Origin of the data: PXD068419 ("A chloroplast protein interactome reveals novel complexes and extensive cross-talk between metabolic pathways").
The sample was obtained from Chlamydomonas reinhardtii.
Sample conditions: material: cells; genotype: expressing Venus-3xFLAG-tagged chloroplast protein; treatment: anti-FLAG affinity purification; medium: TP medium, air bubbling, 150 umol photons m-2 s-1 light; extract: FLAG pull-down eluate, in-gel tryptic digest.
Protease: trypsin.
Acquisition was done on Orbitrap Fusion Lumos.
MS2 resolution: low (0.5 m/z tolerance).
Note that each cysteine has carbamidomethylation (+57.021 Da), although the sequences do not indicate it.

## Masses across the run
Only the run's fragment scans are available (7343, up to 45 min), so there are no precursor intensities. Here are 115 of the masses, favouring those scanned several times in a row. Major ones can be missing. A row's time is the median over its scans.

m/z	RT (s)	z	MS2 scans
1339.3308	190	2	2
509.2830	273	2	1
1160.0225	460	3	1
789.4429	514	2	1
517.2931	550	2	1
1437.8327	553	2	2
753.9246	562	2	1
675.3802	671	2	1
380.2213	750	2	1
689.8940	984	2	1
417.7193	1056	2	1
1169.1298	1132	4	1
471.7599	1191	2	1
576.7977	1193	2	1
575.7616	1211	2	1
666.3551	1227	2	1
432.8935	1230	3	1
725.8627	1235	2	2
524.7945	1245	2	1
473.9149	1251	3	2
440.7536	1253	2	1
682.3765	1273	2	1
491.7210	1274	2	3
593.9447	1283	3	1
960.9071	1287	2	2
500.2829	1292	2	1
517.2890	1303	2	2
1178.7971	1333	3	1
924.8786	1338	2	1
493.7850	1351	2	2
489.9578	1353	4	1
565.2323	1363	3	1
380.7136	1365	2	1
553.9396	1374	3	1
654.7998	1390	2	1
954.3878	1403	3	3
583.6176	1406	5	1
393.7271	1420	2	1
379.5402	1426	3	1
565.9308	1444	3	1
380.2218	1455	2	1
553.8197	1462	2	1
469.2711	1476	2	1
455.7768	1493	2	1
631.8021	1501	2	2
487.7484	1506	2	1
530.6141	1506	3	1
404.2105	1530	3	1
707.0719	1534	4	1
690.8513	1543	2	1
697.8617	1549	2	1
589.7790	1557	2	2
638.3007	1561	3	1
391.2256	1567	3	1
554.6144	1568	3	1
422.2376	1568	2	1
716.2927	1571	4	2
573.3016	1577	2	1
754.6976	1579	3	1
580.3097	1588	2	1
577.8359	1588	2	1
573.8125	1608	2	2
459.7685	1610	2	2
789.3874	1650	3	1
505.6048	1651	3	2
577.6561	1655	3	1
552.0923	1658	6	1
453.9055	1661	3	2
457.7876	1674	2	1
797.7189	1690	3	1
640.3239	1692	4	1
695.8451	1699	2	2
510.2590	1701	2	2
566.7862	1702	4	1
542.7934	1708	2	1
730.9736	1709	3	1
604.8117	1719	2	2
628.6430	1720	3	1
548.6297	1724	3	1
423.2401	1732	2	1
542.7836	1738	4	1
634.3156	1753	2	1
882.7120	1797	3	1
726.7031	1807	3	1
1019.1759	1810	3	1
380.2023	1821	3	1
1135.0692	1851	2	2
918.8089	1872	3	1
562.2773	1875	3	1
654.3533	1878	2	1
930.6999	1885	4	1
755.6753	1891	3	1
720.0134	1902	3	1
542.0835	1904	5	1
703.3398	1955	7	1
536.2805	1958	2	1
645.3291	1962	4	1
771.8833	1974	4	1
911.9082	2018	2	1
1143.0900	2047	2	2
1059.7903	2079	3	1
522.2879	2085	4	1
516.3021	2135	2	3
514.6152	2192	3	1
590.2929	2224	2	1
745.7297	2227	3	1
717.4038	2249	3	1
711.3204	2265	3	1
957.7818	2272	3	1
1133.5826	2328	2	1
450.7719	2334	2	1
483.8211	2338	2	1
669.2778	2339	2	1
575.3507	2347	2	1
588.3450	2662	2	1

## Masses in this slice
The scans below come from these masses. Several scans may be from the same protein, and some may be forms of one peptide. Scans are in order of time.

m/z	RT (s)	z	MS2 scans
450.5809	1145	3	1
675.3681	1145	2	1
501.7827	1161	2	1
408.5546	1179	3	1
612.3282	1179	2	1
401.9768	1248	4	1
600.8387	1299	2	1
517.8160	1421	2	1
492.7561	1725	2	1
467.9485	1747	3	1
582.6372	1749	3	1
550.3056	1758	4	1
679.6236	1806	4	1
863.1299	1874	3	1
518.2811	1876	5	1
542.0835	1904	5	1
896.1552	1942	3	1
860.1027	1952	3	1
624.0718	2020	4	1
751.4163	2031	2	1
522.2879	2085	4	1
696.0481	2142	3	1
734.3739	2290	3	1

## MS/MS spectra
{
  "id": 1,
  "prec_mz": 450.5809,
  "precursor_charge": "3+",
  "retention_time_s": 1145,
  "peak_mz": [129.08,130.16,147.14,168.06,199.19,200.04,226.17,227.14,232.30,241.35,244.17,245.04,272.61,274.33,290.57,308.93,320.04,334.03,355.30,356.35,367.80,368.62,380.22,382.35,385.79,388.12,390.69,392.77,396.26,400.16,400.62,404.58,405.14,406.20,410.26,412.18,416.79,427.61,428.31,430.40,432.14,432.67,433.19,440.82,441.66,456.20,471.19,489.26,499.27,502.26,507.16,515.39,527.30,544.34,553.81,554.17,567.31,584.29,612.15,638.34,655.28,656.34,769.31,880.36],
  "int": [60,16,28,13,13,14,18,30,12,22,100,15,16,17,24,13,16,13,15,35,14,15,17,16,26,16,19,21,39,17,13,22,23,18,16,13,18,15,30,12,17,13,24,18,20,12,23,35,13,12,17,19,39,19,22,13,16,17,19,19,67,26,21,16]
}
Putative peptide: AQRGGGQPKPEPK [very high]
Source protein: Nucleoplasmin-like domain-containing protein (CHLRE_12g551050v5, A0A2K3D658)
Identified fragments: y2 244.17; b7 655.28; y1-H2O 129.08; b6 527.30; b4-NH3 396.26; b3 356.35; b10++ 489.26; y1 147.14; b7 M+1 656.34; b11++ 553.81; y2-H2O 226.17; y8++ or b9++ 440.82; b2 200.04; y7++ 412.18

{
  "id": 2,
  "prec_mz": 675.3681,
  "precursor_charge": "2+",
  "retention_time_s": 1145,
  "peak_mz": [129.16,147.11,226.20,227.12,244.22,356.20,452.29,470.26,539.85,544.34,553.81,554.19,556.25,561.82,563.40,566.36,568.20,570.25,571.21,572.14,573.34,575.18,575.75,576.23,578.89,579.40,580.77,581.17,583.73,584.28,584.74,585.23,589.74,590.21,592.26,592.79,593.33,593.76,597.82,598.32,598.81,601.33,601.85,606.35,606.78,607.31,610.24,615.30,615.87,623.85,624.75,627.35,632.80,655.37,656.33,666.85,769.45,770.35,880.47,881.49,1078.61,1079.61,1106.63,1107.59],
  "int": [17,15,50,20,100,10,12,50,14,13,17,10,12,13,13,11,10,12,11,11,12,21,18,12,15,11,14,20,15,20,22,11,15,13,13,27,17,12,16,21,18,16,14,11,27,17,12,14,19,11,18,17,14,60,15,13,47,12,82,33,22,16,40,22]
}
The same neutral mass as scan 1, at another charge and at about the same time. The peaks in common include that scan's b3, b7, y1 and y2.
Putative peptide: AQRGGGQPKPEPK [very high]
Source protein: Nucleoplasmin-like domain-containing protein (CHLRE_12g551050v5, A0A2K3D658)
Identified fragments: y2 244.22; y8 880.47; b7 655.37; y4 or b5 470.26; y2-H2O 226.20; b11 1106.63; y8 M+1 881.49; a11 1078.61; b11 M+1 1107.59; y5 598.32; y1-H2O 129.16; a7 627.35; b7 M+1 656.33; y1 147.11; b5-H2O or y4-H2O 452.29; b3 356.20

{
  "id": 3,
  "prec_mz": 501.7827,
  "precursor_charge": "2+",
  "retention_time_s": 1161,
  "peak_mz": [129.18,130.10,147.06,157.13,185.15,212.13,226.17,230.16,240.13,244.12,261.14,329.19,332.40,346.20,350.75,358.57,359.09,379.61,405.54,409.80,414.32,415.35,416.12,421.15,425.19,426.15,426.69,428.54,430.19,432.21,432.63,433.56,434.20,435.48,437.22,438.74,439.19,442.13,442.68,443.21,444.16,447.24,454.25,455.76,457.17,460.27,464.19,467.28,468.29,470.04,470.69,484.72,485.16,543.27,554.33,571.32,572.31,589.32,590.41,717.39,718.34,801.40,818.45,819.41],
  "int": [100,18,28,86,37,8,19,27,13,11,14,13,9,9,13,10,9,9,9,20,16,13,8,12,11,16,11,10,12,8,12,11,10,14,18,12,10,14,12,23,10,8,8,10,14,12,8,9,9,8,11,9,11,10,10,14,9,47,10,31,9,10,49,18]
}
Putative peptide: ALTKEQANK [very high]
Source protein: Uncharacterized protein (CHLRE_14g617900v5, A8HNX3)
Identified fragments: y1-H2O 129.18; a2 157.13; y7 818.45; y5 589.32; b2 185.15; y6 717.39; y1 147.06; y4-NH3 443.21; y7++ 409.80; y7 M+1 819.41; b4 414.32; y5-H2O 571.32; y2 261.14; y4 460.27; y2-NH3 244.12; y7-NH3 801.40; y5 M+1 590.41; b5 543.27; y6 M+1 718.34

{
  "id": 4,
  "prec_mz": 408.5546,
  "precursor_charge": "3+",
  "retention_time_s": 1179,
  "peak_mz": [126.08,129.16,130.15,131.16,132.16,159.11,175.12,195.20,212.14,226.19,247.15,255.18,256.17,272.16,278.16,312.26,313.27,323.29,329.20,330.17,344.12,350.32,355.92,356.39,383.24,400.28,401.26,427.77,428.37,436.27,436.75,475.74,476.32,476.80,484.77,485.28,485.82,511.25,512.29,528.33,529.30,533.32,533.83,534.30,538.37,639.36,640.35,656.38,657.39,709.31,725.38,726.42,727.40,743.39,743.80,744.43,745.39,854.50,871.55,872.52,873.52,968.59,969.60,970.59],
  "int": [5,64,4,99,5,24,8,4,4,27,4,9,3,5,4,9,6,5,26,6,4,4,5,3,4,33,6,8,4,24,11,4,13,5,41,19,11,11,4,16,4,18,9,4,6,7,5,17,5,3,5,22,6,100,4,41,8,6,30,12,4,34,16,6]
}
Putative peptide: SAPPKSQQAGPR [very high]
Source protein: Nucleoplasmin-like domain-containing protein (CHLRE_12g551050v5, A0A2K3D658)
Identified fragments: y7 743.39; a2 131.16; y9++ 484.77; y9 968.59; y4 400.28; y8 871.55; y3 329.20; b2 159.11; y8++ 436.27; y7-NH3 726.42; y10++ 533.32; y6 656.38; y5 528.33; y9 M+1 969.60; y8 M+1 872.52; y5-NH3 511.25; y3-NH3 312.26; y2-NH3 255.18; y1 175.12; y6-NH3 639.36; y7-NH3 M+1 727.40; y4 M+1 401.26; y8-NH3 854.50; y2 272.16; y6 M+1 657.39; y7-H2O 725.38; b10++ 476.80; y4-NH3 383.24; y5 M+1 529.30; y5-NH3 M+1 512.29

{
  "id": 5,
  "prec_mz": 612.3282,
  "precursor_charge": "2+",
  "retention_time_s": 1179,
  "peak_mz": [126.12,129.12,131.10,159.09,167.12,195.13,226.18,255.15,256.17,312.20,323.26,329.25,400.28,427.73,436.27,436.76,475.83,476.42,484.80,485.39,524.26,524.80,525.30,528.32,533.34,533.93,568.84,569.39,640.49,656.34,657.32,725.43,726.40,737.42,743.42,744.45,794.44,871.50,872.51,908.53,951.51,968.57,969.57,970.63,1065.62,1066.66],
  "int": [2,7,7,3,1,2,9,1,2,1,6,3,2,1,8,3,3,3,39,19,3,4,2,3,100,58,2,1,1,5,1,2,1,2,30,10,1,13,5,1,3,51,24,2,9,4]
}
Same neutral mass as scan 4, at another charge and at about the same time. The peaks in common include scan 4's y5, y6, y7, y8, y8++, y9, y9++ and y10++.
Putative peptide: SAPPKSQQAGPR [very high]
Source protein: Nucleoplasmin-like domain-containing protein (CHLRE_12g551050v5, A0A2K3D658)
Identified fragments: y10++ 533.34; y9 968.57; y9++ 484.80; y7 743.42; y9 M+1 969.57; y8 871.50; y7 M+1 744.45; y10 1065.62; y8++ 436.27; a2 131.10; y6 656.34; y8 M+1 872.51; y10 M+1 1066.66; b2 159.09; y9-H2O++ 475.83; y9-NH3 951.51; y5 528.32; y3 329.25; b3 256.17; y4 400.28; y7-H2O 725.43; y6 M+1 657.32

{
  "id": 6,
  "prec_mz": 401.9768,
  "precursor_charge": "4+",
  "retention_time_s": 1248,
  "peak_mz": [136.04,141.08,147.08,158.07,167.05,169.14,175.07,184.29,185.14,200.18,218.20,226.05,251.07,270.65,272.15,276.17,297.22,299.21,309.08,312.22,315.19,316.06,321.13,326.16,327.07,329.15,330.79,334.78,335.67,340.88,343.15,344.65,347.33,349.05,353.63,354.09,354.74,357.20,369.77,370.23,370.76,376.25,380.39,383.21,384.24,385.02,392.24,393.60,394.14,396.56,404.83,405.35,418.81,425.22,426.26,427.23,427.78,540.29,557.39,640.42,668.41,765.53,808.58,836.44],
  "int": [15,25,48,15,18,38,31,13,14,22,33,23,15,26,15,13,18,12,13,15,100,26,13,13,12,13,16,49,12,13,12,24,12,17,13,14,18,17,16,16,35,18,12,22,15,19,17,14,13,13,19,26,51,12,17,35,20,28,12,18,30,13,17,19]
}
Putative peptide: AGSKRPAPAQTPQPAK [very high]
Source protein: Nucleoplasmin-like domain-containing protein (CHLRE_12g551050v5, A0A2K3D658)
Identified fragments: y3 315.19; b9++ 418.81; b7++ 334.78; y1 147.08; y2 218.20; b7 668.41; y5 540.29; b8++ 383.21; b9 836.44; a7 640.42; y3-H2O 297.22; y4-NH3 426.26; b4-H2O 326.16; b6++ 299.21

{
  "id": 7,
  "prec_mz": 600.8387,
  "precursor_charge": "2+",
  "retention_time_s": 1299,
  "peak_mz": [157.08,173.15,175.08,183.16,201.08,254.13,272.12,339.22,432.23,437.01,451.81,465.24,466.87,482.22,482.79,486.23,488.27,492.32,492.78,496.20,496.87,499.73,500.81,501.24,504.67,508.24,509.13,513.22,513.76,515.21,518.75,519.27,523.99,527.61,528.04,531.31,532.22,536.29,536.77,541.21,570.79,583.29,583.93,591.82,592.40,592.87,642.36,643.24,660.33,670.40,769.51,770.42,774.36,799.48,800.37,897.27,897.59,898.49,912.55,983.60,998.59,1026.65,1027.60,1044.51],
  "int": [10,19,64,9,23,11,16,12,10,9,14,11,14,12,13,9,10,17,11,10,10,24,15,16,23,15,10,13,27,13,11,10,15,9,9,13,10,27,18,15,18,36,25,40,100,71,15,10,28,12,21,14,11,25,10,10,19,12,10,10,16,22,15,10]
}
Putative peptide: EAAIREVKER [very high]
Source protein: Large ribosomal subunit protein eL24-related N-terminal domain-containing protein (CHLRE_09g391097v5, A0A2K3DE61)
Identified fragments: y1 175.08; parent-H2O++ 591.82; y5 660.33; y9++ 536.29; y6-NH3 799.48; b2 201.08; b9 1026.65; b7 769.51; b8 897.59; a2 173.15; b3 272.12; y5-H2O or a6 642.36; b9 M+1 1027.60; y4 531.31; b8 M+1 898.49; b6 670.40; y7++ 465.24; b3-H2O 254.13; y3 432.23; y8-NH3 983.60; y1-H2O 157.08; y6-NH3 M+1 800.37; y7-NH3 912.55; b2-H2O 183.16

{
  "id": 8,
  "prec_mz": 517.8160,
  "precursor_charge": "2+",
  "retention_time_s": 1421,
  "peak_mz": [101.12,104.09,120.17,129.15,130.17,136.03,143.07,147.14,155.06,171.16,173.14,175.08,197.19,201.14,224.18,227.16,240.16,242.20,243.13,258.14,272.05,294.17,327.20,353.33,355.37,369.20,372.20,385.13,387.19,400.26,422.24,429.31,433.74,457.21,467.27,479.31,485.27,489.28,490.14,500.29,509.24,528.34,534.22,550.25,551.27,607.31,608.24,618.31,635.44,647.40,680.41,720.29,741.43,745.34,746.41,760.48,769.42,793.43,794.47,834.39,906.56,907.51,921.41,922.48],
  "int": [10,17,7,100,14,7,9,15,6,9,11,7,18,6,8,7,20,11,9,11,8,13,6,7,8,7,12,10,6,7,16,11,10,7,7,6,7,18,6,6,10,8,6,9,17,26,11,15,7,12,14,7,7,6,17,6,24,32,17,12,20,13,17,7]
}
Putative peptide: KLLEEKFK [very high]
Source protein: 60S ribosomal protein L27 (CHLRE_17g701650v5, A8IQC1)
Identified fragments: y1-H2O 129.15; y6 793.43; y7 906.56; y4 551.27; y6 M+1 794.47; y3 422.24; y1 147.14; y5 680.41; y2 294.17; y7 M+1 907.51; b2 242.20; a1 101.12; b3 355.37; b2-H2O 224.18; Imm-F 120.17; b6 741.43; b4-NH3 467.27; y4-NH3 534.22; a3 327.20

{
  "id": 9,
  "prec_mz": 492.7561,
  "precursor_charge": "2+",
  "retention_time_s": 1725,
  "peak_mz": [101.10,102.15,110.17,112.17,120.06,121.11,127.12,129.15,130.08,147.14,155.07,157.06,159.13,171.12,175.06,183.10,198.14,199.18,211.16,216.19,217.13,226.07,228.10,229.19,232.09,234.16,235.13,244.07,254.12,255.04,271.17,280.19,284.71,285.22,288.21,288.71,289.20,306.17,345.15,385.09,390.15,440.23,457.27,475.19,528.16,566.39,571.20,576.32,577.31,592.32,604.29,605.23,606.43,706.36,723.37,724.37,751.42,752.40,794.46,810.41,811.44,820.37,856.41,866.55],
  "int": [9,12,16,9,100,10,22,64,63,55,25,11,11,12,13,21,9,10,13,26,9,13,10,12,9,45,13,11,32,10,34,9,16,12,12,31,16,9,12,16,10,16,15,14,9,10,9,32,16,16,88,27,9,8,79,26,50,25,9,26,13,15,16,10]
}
Putative peptide: NRWFFSK [high]
Source protein: 60S ribosomal protein L27 (CHLRE_17g701650v5, A8IQC1)
Identified fragments: Imm-F 120.06; b4 604.29; y1-H2O 129.15; y1 147.14; b5 751.42; y2 234.16; b2 271.17; b2-NH3 254.12; b4 M+1 605.23; y2-H2O 216.19; b5 M+1 752.40; b3-NH3 440.23; b3 457.27; b6-H2O 820.37; Imm-W 159.13; y4 528.16

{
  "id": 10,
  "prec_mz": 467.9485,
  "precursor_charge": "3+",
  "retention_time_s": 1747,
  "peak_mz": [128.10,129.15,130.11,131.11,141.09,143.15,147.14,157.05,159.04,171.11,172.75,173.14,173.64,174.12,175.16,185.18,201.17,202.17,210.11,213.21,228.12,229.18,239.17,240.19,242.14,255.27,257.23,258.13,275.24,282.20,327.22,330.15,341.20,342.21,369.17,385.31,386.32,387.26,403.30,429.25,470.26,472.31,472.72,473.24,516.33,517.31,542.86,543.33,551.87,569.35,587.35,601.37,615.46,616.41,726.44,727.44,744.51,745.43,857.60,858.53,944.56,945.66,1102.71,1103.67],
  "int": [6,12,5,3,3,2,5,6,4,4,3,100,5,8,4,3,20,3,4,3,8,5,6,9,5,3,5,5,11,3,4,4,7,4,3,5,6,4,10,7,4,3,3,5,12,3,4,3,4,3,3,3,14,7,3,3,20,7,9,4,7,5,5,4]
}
Putative peptide: SIVGTSLEVIQKK [very high]
Source protein: Large ribosomal subunit protein eL24-related N-terminal domain-containing protein (CHLRE_09g391097v5, A0A2K3DE61)
Identified fragments: a2 173.14; y6 744.51; b2 201.17; y5 615.46; y4 516.33; y1-H2O 129.15; y2 275.24; y3 403.30; y7 857.60; y8 944.56; y5 M+1 616.41; y6 M+1 745.43; y3-NH3 386.32; y8 M+1 945.66; y1 147.14; y10 1102.71; y2-H2O 257.23; y10++ 551.87; y7 M+1 858.53; y10 M+1 1103.67; y6-H2O 726.44; y11++ 601.37; b3-H2O 282.20; y4 M+1 517.31

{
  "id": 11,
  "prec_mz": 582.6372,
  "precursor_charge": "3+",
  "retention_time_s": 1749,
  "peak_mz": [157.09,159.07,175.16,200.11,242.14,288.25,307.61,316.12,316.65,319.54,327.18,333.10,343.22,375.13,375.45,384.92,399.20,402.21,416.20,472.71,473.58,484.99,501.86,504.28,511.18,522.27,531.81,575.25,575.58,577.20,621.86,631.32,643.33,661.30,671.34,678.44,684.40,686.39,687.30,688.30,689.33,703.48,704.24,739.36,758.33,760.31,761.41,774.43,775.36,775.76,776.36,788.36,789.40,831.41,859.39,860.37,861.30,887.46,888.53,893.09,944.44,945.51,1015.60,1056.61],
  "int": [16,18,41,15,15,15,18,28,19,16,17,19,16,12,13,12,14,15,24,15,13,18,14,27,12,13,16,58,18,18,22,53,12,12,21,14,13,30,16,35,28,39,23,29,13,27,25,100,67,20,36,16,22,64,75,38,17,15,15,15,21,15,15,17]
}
Putative peptide: VSDRGLCAIAQAESLR [very high]
Source protein: 40S ribosomal protein S3 (CHLRE_02g102250v5, A0A2K3E2C7)
Identified fragments: y7 774.43; b8 859.39; y5 575.25; y1 175.16; y6 703.48; b8 M+1 860.37; b13++ 686.39; y4 504.28; b12++ 621.86; a2 159.07; y1-H2O 157.09; b7 788.36; y8 887.46; y2 288.25; b10++ 522.27; y3 375.13

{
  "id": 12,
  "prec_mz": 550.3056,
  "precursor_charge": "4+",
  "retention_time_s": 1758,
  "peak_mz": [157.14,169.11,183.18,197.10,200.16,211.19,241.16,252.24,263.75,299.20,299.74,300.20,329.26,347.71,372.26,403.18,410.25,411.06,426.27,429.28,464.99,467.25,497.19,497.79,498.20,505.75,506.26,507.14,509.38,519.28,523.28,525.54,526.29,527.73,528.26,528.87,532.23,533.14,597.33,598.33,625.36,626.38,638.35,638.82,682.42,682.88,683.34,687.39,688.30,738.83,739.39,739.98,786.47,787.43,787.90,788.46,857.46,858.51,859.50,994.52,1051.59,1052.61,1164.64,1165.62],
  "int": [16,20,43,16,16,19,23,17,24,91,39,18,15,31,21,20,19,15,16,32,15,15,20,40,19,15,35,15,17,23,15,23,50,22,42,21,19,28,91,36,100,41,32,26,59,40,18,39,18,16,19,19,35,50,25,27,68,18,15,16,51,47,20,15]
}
Putative peptide: SQRGPVPLAQLGHAVQRPVGM [very high]
Source protein: Nucleoplasmin-like domain-containing protein (CHLRE_12g551050v5, A0A2K3D658)
Identified fragments: b6 625.36; y8 857.46; y13++ 682.42; y10 1051.59; b5 or y10++ 526.29; y15++ 787.43; b6 M+1 626.38; y9++ 497.79; y6 687.39; y7 786.47; b4 429.28; b5++ 263.75; b3 372.26; y11 1164.64; y4 403.18; y14++ 739.39; y8 M+1 858.51; y6 M+1 688.30; y9 994.52; y11 M+1 1165.62

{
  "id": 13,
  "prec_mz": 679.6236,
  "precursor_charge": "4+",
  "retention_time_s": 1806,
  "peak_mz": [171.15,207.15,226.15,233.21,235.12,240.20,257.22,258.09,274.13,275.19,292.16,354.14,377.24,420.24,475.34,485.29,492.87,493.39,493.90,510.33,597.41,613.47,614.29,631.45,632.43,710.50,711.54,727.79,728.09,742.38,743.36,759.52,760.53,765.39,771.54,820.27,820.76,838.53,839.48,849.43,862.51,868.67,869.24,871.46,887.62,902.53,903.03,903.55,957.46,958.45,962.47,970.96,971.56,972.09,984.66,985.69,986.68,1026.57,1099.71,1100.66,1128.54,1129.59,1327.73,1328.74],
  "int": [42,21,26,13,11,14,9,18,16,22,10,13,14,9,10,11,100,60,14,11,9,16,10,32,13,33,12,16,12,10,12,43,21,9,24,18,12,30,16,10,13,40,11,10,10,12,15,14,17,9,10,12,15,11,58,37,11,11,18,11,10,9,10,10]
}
Putative peptide: LGSFLEQHSELFEVDPKKGVSLKK [very high]
Source protein: Nucleoplasmin-like domain-containing protein (CHLRE_12g551050v5, A0A2K3D658)
Identified fragments: y9++ 492.87; y9 984.66; y7 759.52; b2 171.15; y9 M+1 985.69; y6 631.45; y2 275.19; y7 M+1 760.53; b3 258.09; y10 1099.71; b3-H2O 240.20; a4 377.24; y6 M+1 632.43; y16++ 902.53; y17++ 970.96; y10 M+1 1100.66; y4 475.34; y8 887.62; y22+++ 849.43; y12 M+1 1328.74; y12 1327.73; b10 1128.54; y2-H2O 257.22

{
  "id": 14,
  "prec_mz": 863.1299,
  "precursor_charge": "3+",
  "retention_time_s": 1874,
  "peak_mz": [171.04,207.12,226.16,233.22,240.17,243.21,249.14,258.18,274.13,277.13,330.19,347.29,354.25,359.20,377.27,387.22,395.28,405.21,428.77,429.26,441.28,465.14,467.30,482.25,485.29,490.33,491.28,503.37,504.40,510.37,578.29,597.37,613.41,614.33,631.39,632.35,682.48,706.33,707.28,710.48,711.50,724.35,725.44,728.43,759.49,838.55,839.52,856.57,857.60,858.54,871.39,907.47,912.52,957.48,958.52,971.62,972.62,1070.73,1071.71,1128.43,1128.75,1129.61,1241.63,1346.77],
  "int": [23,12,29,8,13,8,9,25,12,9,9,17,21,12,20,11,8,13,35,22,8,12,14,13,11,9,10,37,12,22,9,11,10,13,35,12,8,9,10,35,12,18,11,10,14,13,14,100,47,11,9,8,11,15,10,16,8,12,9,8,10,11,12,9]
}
Against scan 13, this peptide measures about 128.10 Da lighter. Recurring here: that scan's b2, b3 and b10. Shifted by that mass: scan 13's y4 to 347.29 (y3 here), y6 to 503.37 (y5 here), y7 to 631.39 (y6 here), y8 to 759.49 (y7 here), y9 to 856.57 (y8 here).
Putative peptide: LGSFLEQHSELFEVDPKKGVSLK [very high]
Source protein: Nucleoplasmin-like domain-containing protein (CHLRE_12g551050v5, A0A2K3D658)
Identified fragments: y8 856.57; y8 M+1 857.60; y5 503.37; y8++ 428.77; y6 631.39; b3 258.18; b2 171.04; a4 377.27; y3 347.29; y9 971.62; y7 759.49; y8-NH3 839.52; b4 405.21; b3-H2O 240.17; y15++ or y8-H2O 838.55; y10 1070.73; b11 1241.63; y6 M+1 632.35; y5 M+1 504.40; b4-H2O 387.22; b8 912.52; y5-H2O 485.29; y6-H2O 613.41; a5 490.33; y12 1346.77; y3-NH3 330.19; y2-NH3 243.21; y16++ 907.47; b10 1128.43; y9 M+1 972.62

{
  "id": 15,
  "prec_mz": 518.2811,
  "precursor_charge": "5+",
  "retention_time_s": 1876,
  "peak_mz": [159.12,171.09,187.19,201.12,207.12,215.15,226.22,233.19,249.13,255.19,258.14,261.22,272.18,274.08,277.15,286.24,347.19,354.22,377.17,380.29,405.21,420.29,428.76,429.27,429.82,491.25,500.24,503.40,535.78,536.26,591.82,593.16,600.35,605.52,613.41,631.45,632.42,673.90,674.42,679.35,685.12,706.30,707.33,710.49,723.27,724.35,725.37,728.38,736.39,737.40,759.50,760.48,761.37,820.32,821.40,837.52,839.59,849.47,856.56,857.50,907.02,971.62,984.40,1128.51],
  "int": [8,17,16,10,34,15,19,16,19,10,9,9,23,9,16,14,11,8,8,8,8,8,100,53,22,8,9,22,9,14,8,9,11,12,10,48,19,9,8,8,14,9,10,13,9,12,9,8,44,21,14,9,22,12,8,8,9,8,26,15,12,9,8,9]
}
The same neutral mass as scan 14, at another charge and at about the same time. Shared peaks include scan 14's y3, y5, y6, y7, y8, y8++, y9 and y16++.
Putative peptide: LGSFLEQHSELFEVDPKKGVSLK [very high]
Source protein: Nucleoplasmin-like domain-containing protein (CHLRE_12g551050v5, A0A2K3D658)
Identified fragments: y8++ 428.76; y6 631.45; y8 856.56; y5 503.40; y6 M+1 632.42; b2 171.09; y8 M+1 857.50; y7 759.50; y16++ 907.02; y11++ 600.35; y3 347.19; y6-H2O 613.41; y9 971.62; b5-H2O or b9++ 500.24; y12++ 673.90; y10++ 535.78; b10 1128.51; b3 258.14; y8-NH3 839.59; b4 405.21; y7++ 380.29

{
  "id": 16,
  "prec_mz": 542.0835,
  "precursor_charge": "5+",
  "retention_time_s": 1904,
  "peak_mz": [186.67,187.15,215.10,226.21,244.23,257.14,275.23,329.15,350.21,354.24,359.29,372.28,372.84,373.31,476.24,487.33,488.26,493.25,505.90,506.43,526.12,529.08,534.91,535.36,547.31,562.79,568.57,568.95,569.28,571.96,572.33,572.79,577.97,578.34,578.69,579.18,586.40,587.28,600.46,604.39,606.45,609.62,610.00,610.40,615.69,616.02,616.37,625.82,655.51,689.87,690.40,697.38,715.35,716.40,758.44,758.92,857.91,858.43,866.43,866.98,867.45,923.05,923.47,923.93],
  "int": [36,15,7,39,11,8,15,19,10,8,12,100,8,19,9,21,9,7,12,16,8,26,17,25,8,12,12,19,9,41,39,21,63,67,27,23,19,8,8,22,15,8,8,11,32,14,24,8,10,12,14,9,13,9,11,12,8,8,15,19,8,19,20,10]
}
Putative peptide: GRDFKLGSFLEQHSELFEVDPKK [very high]
Source protein: Nucleoplasmin-like domain-containing protein (CHLRE_12g551050v5, A0A2K3D658)
Identified fragments: y3 372.28; b15+++ 578.34; y3++ 186.67; b16+++ 615.69; b5 604.39; y4 487.33; b3 329.15; y5 586.40; b16++ 923.05; y2 275.23; b15++ 866.43; y6 715.35; b12++ 689.87; b6++ 359.29; b13++ 758.44; y4++ 244.23; y6-H2O 697.38; b4 476.24; y4 M+1 488.26; b11++ 625.82; y3-H2O 354.24

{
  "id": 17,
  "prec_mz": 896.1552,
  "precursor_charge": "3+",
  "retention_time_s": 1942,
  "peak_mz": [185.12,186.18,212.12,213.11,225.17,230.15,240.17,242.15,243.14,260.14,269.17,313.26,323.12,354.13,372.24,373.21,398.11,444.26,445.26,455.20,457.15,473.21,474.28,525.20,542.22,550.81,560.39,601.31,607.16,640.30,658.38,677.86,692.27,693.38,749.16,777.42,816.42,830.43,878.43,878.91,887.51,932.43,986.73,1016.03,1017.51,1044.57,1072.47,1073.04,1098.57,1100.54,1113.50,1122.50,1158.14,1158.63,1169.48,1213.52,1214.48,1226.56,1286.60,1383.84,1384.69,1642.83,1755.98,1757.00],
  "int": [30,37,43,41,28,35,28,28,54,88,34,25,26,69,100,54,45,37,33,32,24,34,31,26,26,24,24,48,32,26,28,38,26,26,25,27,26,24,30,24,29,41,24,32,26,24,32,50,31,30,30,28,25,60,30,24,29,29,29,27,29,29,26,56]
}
Putative peptide: GGKETKGTATPGNEAEFRQALVALLK [very high]
Source protein: Nucleoplasmin-like domain-containing protein (CHLRE_12g551050v5, A0A2K3D658)
Identified fragments: b4 372.24; y2 260.14; b4-H2O 354.13; y10 1158.63; b3 243.14; y3 373.21; b21++ 1073.04; b6 601.31; b20+++ 677.86; y4 444.26; b5 473.21; b20++ 1016.03; b5-H2O 455.20; y16++ 878.43; y24++ 1286.60; b3-H2O 225.17; b7 658.38; b22++ 1122.50; y2-H2O 242.15; b7-H2O 640.30; y16 1755.98; b9 830.43

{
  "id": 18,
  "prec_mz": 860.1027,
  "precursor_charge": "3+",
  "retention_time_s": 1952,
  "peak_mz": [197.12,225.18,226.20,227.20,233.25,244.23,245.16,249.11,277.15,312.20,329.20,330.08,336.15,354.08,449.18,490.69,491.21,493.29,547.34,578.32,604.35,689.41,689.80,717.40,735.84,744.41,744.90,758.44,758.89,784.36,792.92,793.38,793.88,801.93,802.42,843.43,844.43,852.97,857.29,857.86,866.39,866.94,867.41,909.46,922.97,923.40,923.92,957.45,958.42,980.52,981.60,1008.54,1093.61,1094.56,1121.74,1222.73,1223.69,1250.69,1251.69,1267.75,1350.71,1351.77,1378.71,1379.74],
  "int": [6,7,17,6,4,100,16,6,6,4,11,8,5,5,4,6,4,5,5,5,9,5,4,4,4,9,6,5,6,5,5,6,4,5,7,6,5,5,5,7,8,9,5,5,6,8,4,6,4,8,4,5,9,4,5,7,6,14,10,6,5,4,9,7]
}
Relative to scan 16, the neutral mass is about 128.09 Da lighter. Recurring here: that scan's b3, b5, b12++, b13++ and b15++. Shifted by that mass: that scan's y3 to 244.23 (y2 here).
Putative peptide: GRDFKLGSFLEQHSELFEVDPK [very high]
Source protein: Nucleoplasmin-like domain-containing protein (CHLRE_12g551050v5, A0A2K3D658)
Identified fragments: y2 244.23; y2-H2O 226.20; b11 1250.69; b3 329.20; b11 M+1 1251.69; a10 1093.61; b5 604.35; b12 1378.71; b15++ 866.39; a9 980.52; b12 M+1 1379.74; b2-NH3 197.12; b8-H2O 843.43; b14++ 801.93; b13++ 758.44; b9 1008.54; b10 1121.74; b3-NH3 312.20; b12++ 689.80

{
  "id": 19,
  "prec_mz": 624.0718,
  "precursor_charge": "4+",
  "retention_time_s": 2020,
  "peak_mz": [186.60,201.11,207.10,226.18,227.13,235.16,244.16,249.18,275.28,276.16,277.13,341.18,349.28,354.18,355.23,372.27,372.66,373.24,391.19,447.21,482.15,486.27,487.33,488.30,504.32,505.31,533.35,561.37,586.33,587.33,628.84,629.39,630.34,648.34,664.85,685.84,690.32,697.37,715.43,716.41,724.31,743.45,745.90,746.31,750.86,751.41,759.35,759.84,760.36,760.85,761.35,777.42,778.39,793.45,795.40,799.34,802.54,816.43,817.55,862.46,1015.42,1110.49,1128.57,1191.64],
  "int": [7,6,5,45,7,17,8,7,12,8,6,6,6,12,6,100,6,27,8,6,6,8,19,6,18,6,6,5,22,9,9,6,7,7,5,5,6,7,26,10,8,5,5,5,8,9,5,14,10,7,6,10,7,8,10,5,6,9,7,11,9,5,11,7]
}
Relative to scan 16, this peptide measures about 213.12 Da lighter. Shared peaks include that scan's y2, y3, y3++, y4, y5 and y6. Shifted by that mass, divided by the ion's charge: that scan's b5 to 391.19 (b3 here), b15++ to 759.84 (b13++ here), b16++ to 816.43 (b14++ here).
Putative peptide: DFKLGSFLEQHSELFEVDPKK [very high]
Source protein: Nucleoplasmin-like domain-containing protein (CHLRE_12g551050v5, A0A2K3D658)
Identified fragments: y3 372.27; y6 715.43; y5 586.33; y4 487.33; b4 504.32; a2 235.16; b13++ 759.84; y2 275.28; y3-H2O 354.18; y7 862.46; y6 M+1 716.41; b7 795.40; b7-H2O 777.42; y5 M+1 587.33; b14++ 816.43; b4-H2O 486.27; y13++ or y20+++ 793.45; b3 391.19; b13-H2O++ 750.86; y6-H2O 697.37; y10 1191.64; b6 648.34; b6-H2O 630.34; y3++ 186.60; a5 533.35; b4 M+1 505.31; y11++ 664.85; b5 561.37

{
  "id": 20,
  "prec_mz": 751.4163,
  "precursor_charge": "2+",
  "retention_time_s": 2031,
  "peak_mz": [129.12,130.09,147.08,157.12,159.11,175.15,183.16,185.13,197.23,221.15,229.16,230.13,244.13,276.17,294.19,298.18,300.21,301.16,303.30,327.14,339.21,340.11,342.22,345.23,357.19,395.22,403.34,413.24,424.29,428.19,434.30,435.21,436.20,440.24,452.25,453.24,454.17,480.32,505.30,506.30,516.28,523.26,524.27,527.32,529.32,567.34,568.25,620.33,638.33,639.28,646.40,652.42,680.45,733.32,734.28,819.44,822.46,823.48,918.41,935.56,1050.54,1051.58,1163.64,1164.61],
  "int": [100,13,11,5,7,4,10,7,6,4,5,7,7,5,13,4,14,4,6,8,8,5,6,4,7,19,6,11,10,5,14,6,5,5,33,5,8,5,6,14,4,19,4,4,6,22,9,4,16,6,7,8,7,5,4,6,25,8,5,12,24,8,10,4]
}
Putative peptide: [Gln->pyro-Glu]-QVKLDIALDQTFK [very high]
Source protein: Nucleoplasmin-like domain-containing protein (CHLRE_12g551050v5, A0A2K3D658)
Identified fragments: y1-H2O 129.12; b4 452.25; y7 822.46; y9 1050.54; b5 567.34; y3 395.22; y4 523.26; y5 638.33; y4-NH3 506.30; b4-H2O 434.30; y2 294.19; y8 935.56; y1 147.08; y10 1163.64; a2 183.16; a4 424.29; b5 M+1 568.25; b3 339.21; y7 M+1 823.48; a6 652.42; y9 M+1 1051.58; y11++ 646.40; b6 680.45; y4-H2O 505.30; y5 M+1 639.28; y8-NH3 918.41; b4 M+1 453.24; y2-H2O 276.17; y10 M+1 1164.61; y4 M+1 524.27; y5-H2O 620.33

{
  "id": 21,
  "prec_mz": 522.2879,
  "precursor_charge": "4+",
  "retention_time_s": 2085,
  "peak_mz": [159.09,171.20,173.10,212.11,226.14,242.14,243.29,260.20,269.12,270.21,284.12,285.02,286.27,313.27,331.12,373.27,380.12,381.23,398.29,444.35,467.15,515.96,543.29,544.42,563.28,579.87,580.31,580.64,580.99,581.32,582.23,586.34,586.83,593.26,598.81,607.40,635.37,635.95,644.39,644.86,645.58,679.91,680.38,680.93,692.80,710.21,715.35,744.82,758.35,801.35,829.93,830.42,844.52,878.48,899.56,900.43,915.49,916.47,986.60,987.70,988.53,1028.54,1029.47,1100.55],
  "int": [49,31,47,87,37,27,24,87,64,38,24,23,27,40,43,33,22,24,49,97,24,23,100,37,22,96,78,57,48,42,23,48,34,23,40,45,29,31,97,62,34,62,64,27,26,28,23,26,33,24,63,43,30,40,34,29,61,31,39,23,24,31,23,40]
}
Relative to scan 17, the neutral mass is about 600.32 Da lighter. The peaks in common include that scan's y2, y3, y4 and y16++.
Putative peptide: GTATPGNEAEFRQALVALLK [very high]
Source protein: Nucleoplasmin-like domain-containing protein (CHLRE_12g551050v5, A0A2K3D658)
Identified fragments: y5 543.29; y11++ 644.39; y4 444.35; y10++ 579.87; b3-H2O 212.11; y2 260.20; y15++ 829.93; y12++ 679.91; b2 159.09; b4 331.12; y16++ 878.48; y5 M+1 544.42; y3 373.27; y11-H2O++ 635.37; b8-H2O 710.21; y2-H2O 242.14; y13++ 744.82; y14++ 801.35; b6-H2O 467.15

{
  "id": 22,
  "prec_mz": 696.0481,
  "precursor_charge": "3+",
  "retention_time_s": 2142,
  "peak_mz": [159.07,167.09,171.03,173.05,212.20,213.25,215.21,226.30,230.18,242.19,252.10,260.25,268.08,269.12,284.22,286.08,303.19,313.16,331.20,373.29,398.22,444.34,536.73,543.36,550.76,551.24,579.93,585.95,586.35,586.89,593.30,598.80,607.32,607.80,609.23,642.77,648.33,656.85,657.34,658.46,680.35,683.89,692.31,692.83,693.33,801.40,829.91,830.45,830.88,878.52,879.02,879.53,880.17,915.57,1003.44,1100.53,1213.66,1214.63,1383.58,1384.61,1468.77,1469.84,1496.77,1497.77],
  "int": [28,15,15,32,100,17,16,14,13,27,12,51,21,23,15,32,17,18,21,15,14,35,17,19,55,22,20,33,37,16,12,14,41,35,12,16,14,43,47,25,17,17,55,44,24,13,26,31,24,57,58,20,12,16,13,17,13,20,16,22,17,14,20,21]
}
Same neutral mass as scan 21, in a different charge state. Recurring here: that scan's b4, y2, y3, y4, y5, y10++, y14++ and y16++.
Putative peptide: GTATPGNEAEFRQALVALLK [very high]
Source protein: Nucleoplasmin-like domain-containing protein (CHLRE_12g551050v5, A0A2K3D658)
Identified fragments: b3-H2O 212.20; y16++ 878.52; y2 260.25; b12-H2O++ 607.32; y16+++ 586.35; y4 444.34; y15++ 830.45; b2 159.07; y2-H2O 242.19; b4 331.20; y10++ 579.93; y5 543.36; b4-H2O 313.16; b13++ or y12++ 680.35; a4 303.19; y3 373.29; b3 230.18; y14++ 801.40; b12-H2O 1213.66

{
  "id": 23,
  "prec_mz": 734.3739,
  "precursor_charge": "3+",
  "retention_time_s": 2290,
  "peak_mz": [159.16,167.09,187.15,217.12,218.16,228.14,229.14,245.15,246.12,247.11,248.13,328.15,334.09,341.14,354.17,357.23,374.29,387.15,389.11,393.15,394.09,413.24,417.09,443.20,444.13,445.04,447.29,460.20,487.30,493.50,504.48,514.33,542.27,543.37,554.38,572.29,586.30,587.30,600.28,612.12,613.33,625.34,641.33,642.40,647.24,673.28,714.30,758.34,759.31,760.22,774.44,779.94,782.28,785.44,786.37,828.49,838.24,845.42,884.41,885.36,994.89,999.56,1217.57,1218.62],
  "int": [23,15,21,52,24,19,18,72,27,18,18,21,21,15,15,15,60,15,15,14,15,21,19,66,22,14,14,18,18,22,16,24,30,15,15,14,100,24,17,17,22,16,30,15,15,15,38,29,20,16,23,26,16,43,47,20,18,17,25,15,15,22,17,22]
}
Putative peptide: MLVPMVDVVFADVAQPDQAR [very high]
Source protein: rRNA 2'-O-methyltransferase fibrillarin (CHLRE_02g077300v5, A8IA86)
Identified fragments: y5 586.30; b2 245.15; b8++ or y8++ 443.20; y3 374.29; a2 217.12; b7 786.37; y7 785.44; y6 714.30; y2 246.12; y8 884.41; y5 M+1 587.30; y9 999.56; a4 413.24; y2-H2O or b2-NH3 228.14; y11 1217.57; y8 M+1 885.36; b5-H2O 554.38; y3-NH3 357.23; b5 572.29

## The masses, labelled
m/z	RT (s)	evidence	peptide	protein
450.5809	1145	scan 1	AQRGGGQPKPEPK	Nucleoplasmin-like domain-containing protein (A0A2K3D658)
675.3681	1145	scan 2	AQRGGGQPKPEPK	Nucleoplasmin-like domain-containing protein (A0A2K3D658)
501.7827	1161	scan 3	ALTKEQANK	Uncharacterized protein (A8HNX3)
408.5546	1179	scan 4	SAPPKSQQAGPR	Nucleoplasmin-like domain-containing protein (A0A2K3D658)
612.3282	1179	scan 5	SAPPKSQQAGPR	Nucleoplasmin-like domain-containing protein (A0A2K3D658)
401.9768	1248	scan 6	AGSKRPAPAQTPQPAK	Nucleoplasmin-like domain-containing protein (A0A2K3D658)
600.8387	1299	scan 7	EAAIREVKER	Large ribosomal subunit protein eL24-related N-terminal domain-containing protein (A0A2K3DE61)
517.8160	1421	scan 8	KLLEEKFK	60S ribosomal protein L27 (A8IQC1)
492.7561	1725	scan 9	NRWFFSK	60S ribosomal protein L27 (A8IQC1)
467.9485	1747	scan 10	SIVGTSLEVIQKK	Large ribosomal subunit protein eL24-related N-terminal domain-containing protein (A0A2K3DE61)
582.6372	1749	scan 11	VSDRGLCAIAQAESLR	40S ribosomal protein S3 (A0A2K3E2C7)
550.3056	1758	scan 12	SQRGPVPLAQLGHAVQRPVGM	Nucleoplasmin-like domain-containing protein (A0A2K3D658)
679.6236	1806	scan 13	LGSFLEQHSELFEVDPKKGVSLKK	Nucleoplasmin-like domain-containing protein (A0A2K3D658)
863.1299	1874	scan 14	LGSFLEQHSELFEVDPKKGVSLK	Nucleoplasmin-like domain-containing protein (A0A2K3D658)
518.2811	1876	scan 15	LGSFLEQHSELFEVDPKKGVSLK	Nucleoplasmin-like domain-containing protein (A0A2K3D658)
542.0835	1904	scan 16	GRDFKLGSFLEQHSELFEVDPKK	Nucleoplasmin-like domain-containing protein (A0A2K3D658)
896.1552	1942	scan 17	GGKETKGTATPGNEAEFRQALVALLK	Nucleoplasmin-like domain-containing protein (A0A2K3D658)
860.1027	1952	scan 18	GRDFKLGSFLEQHSELFEVDPK	Nucleoplasmin-like domain-containing protein (A0A2K3D658)
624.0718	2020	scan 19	DFKLGSFLEQHSELFEVDPKK	Nucleoplasmin-like domain-containing protein (A0A2K3D658)
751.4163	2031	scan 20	[Gln->pyro-Glu]-QVKLDIALDQTFK	Nucleoplasmin-like domain-containing protein (A0A2K3D658)
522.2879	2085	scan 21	GTATPGNEAEFRQALVALLK	Nucleoplasmin-like domain-containing protein (A0A2K3D658)
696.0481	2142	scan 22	GTATPGNEAEFRQALVALLK	Nucleoplasmin-like domain-containing protein (A0A2K3D658)
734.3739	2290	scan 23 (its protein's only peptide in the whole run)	MLVPMVDVVFADVAQPDQAR	rRNA 2'-O-methyltransferase fibrillarin (A8IA86) (rests on one peptide)

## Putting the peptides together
- Scans 1, 2, 4, 5, 6, 12, 13, 14, 15, 16, 17, 18, 19, 20, 21 and 22: 12 peptides of Nucleoplasmin-like domain-containing protein (CHLRE_12g551050v5, A0A2K3D658). These scans cover residues 68-80, 238-278, 300-346 and 348-376 of its 382 residues.
- Scans 7 and 10: 2 peptides of Large ribosomal subunit protein eL24-related N-terminal domain-containing protein (CHLRE_09g391097v5, A0A2K3DE61). These scans cover residues 108-120 and 133-142 of its 173 residues.
- Scans 8 and 9: 2 peptides of 60S ribosomal protein L27 (CHLRE_17g701650v5, A8IQC1). These scans cover residues 115-122 and 126-132 of its 135 residues.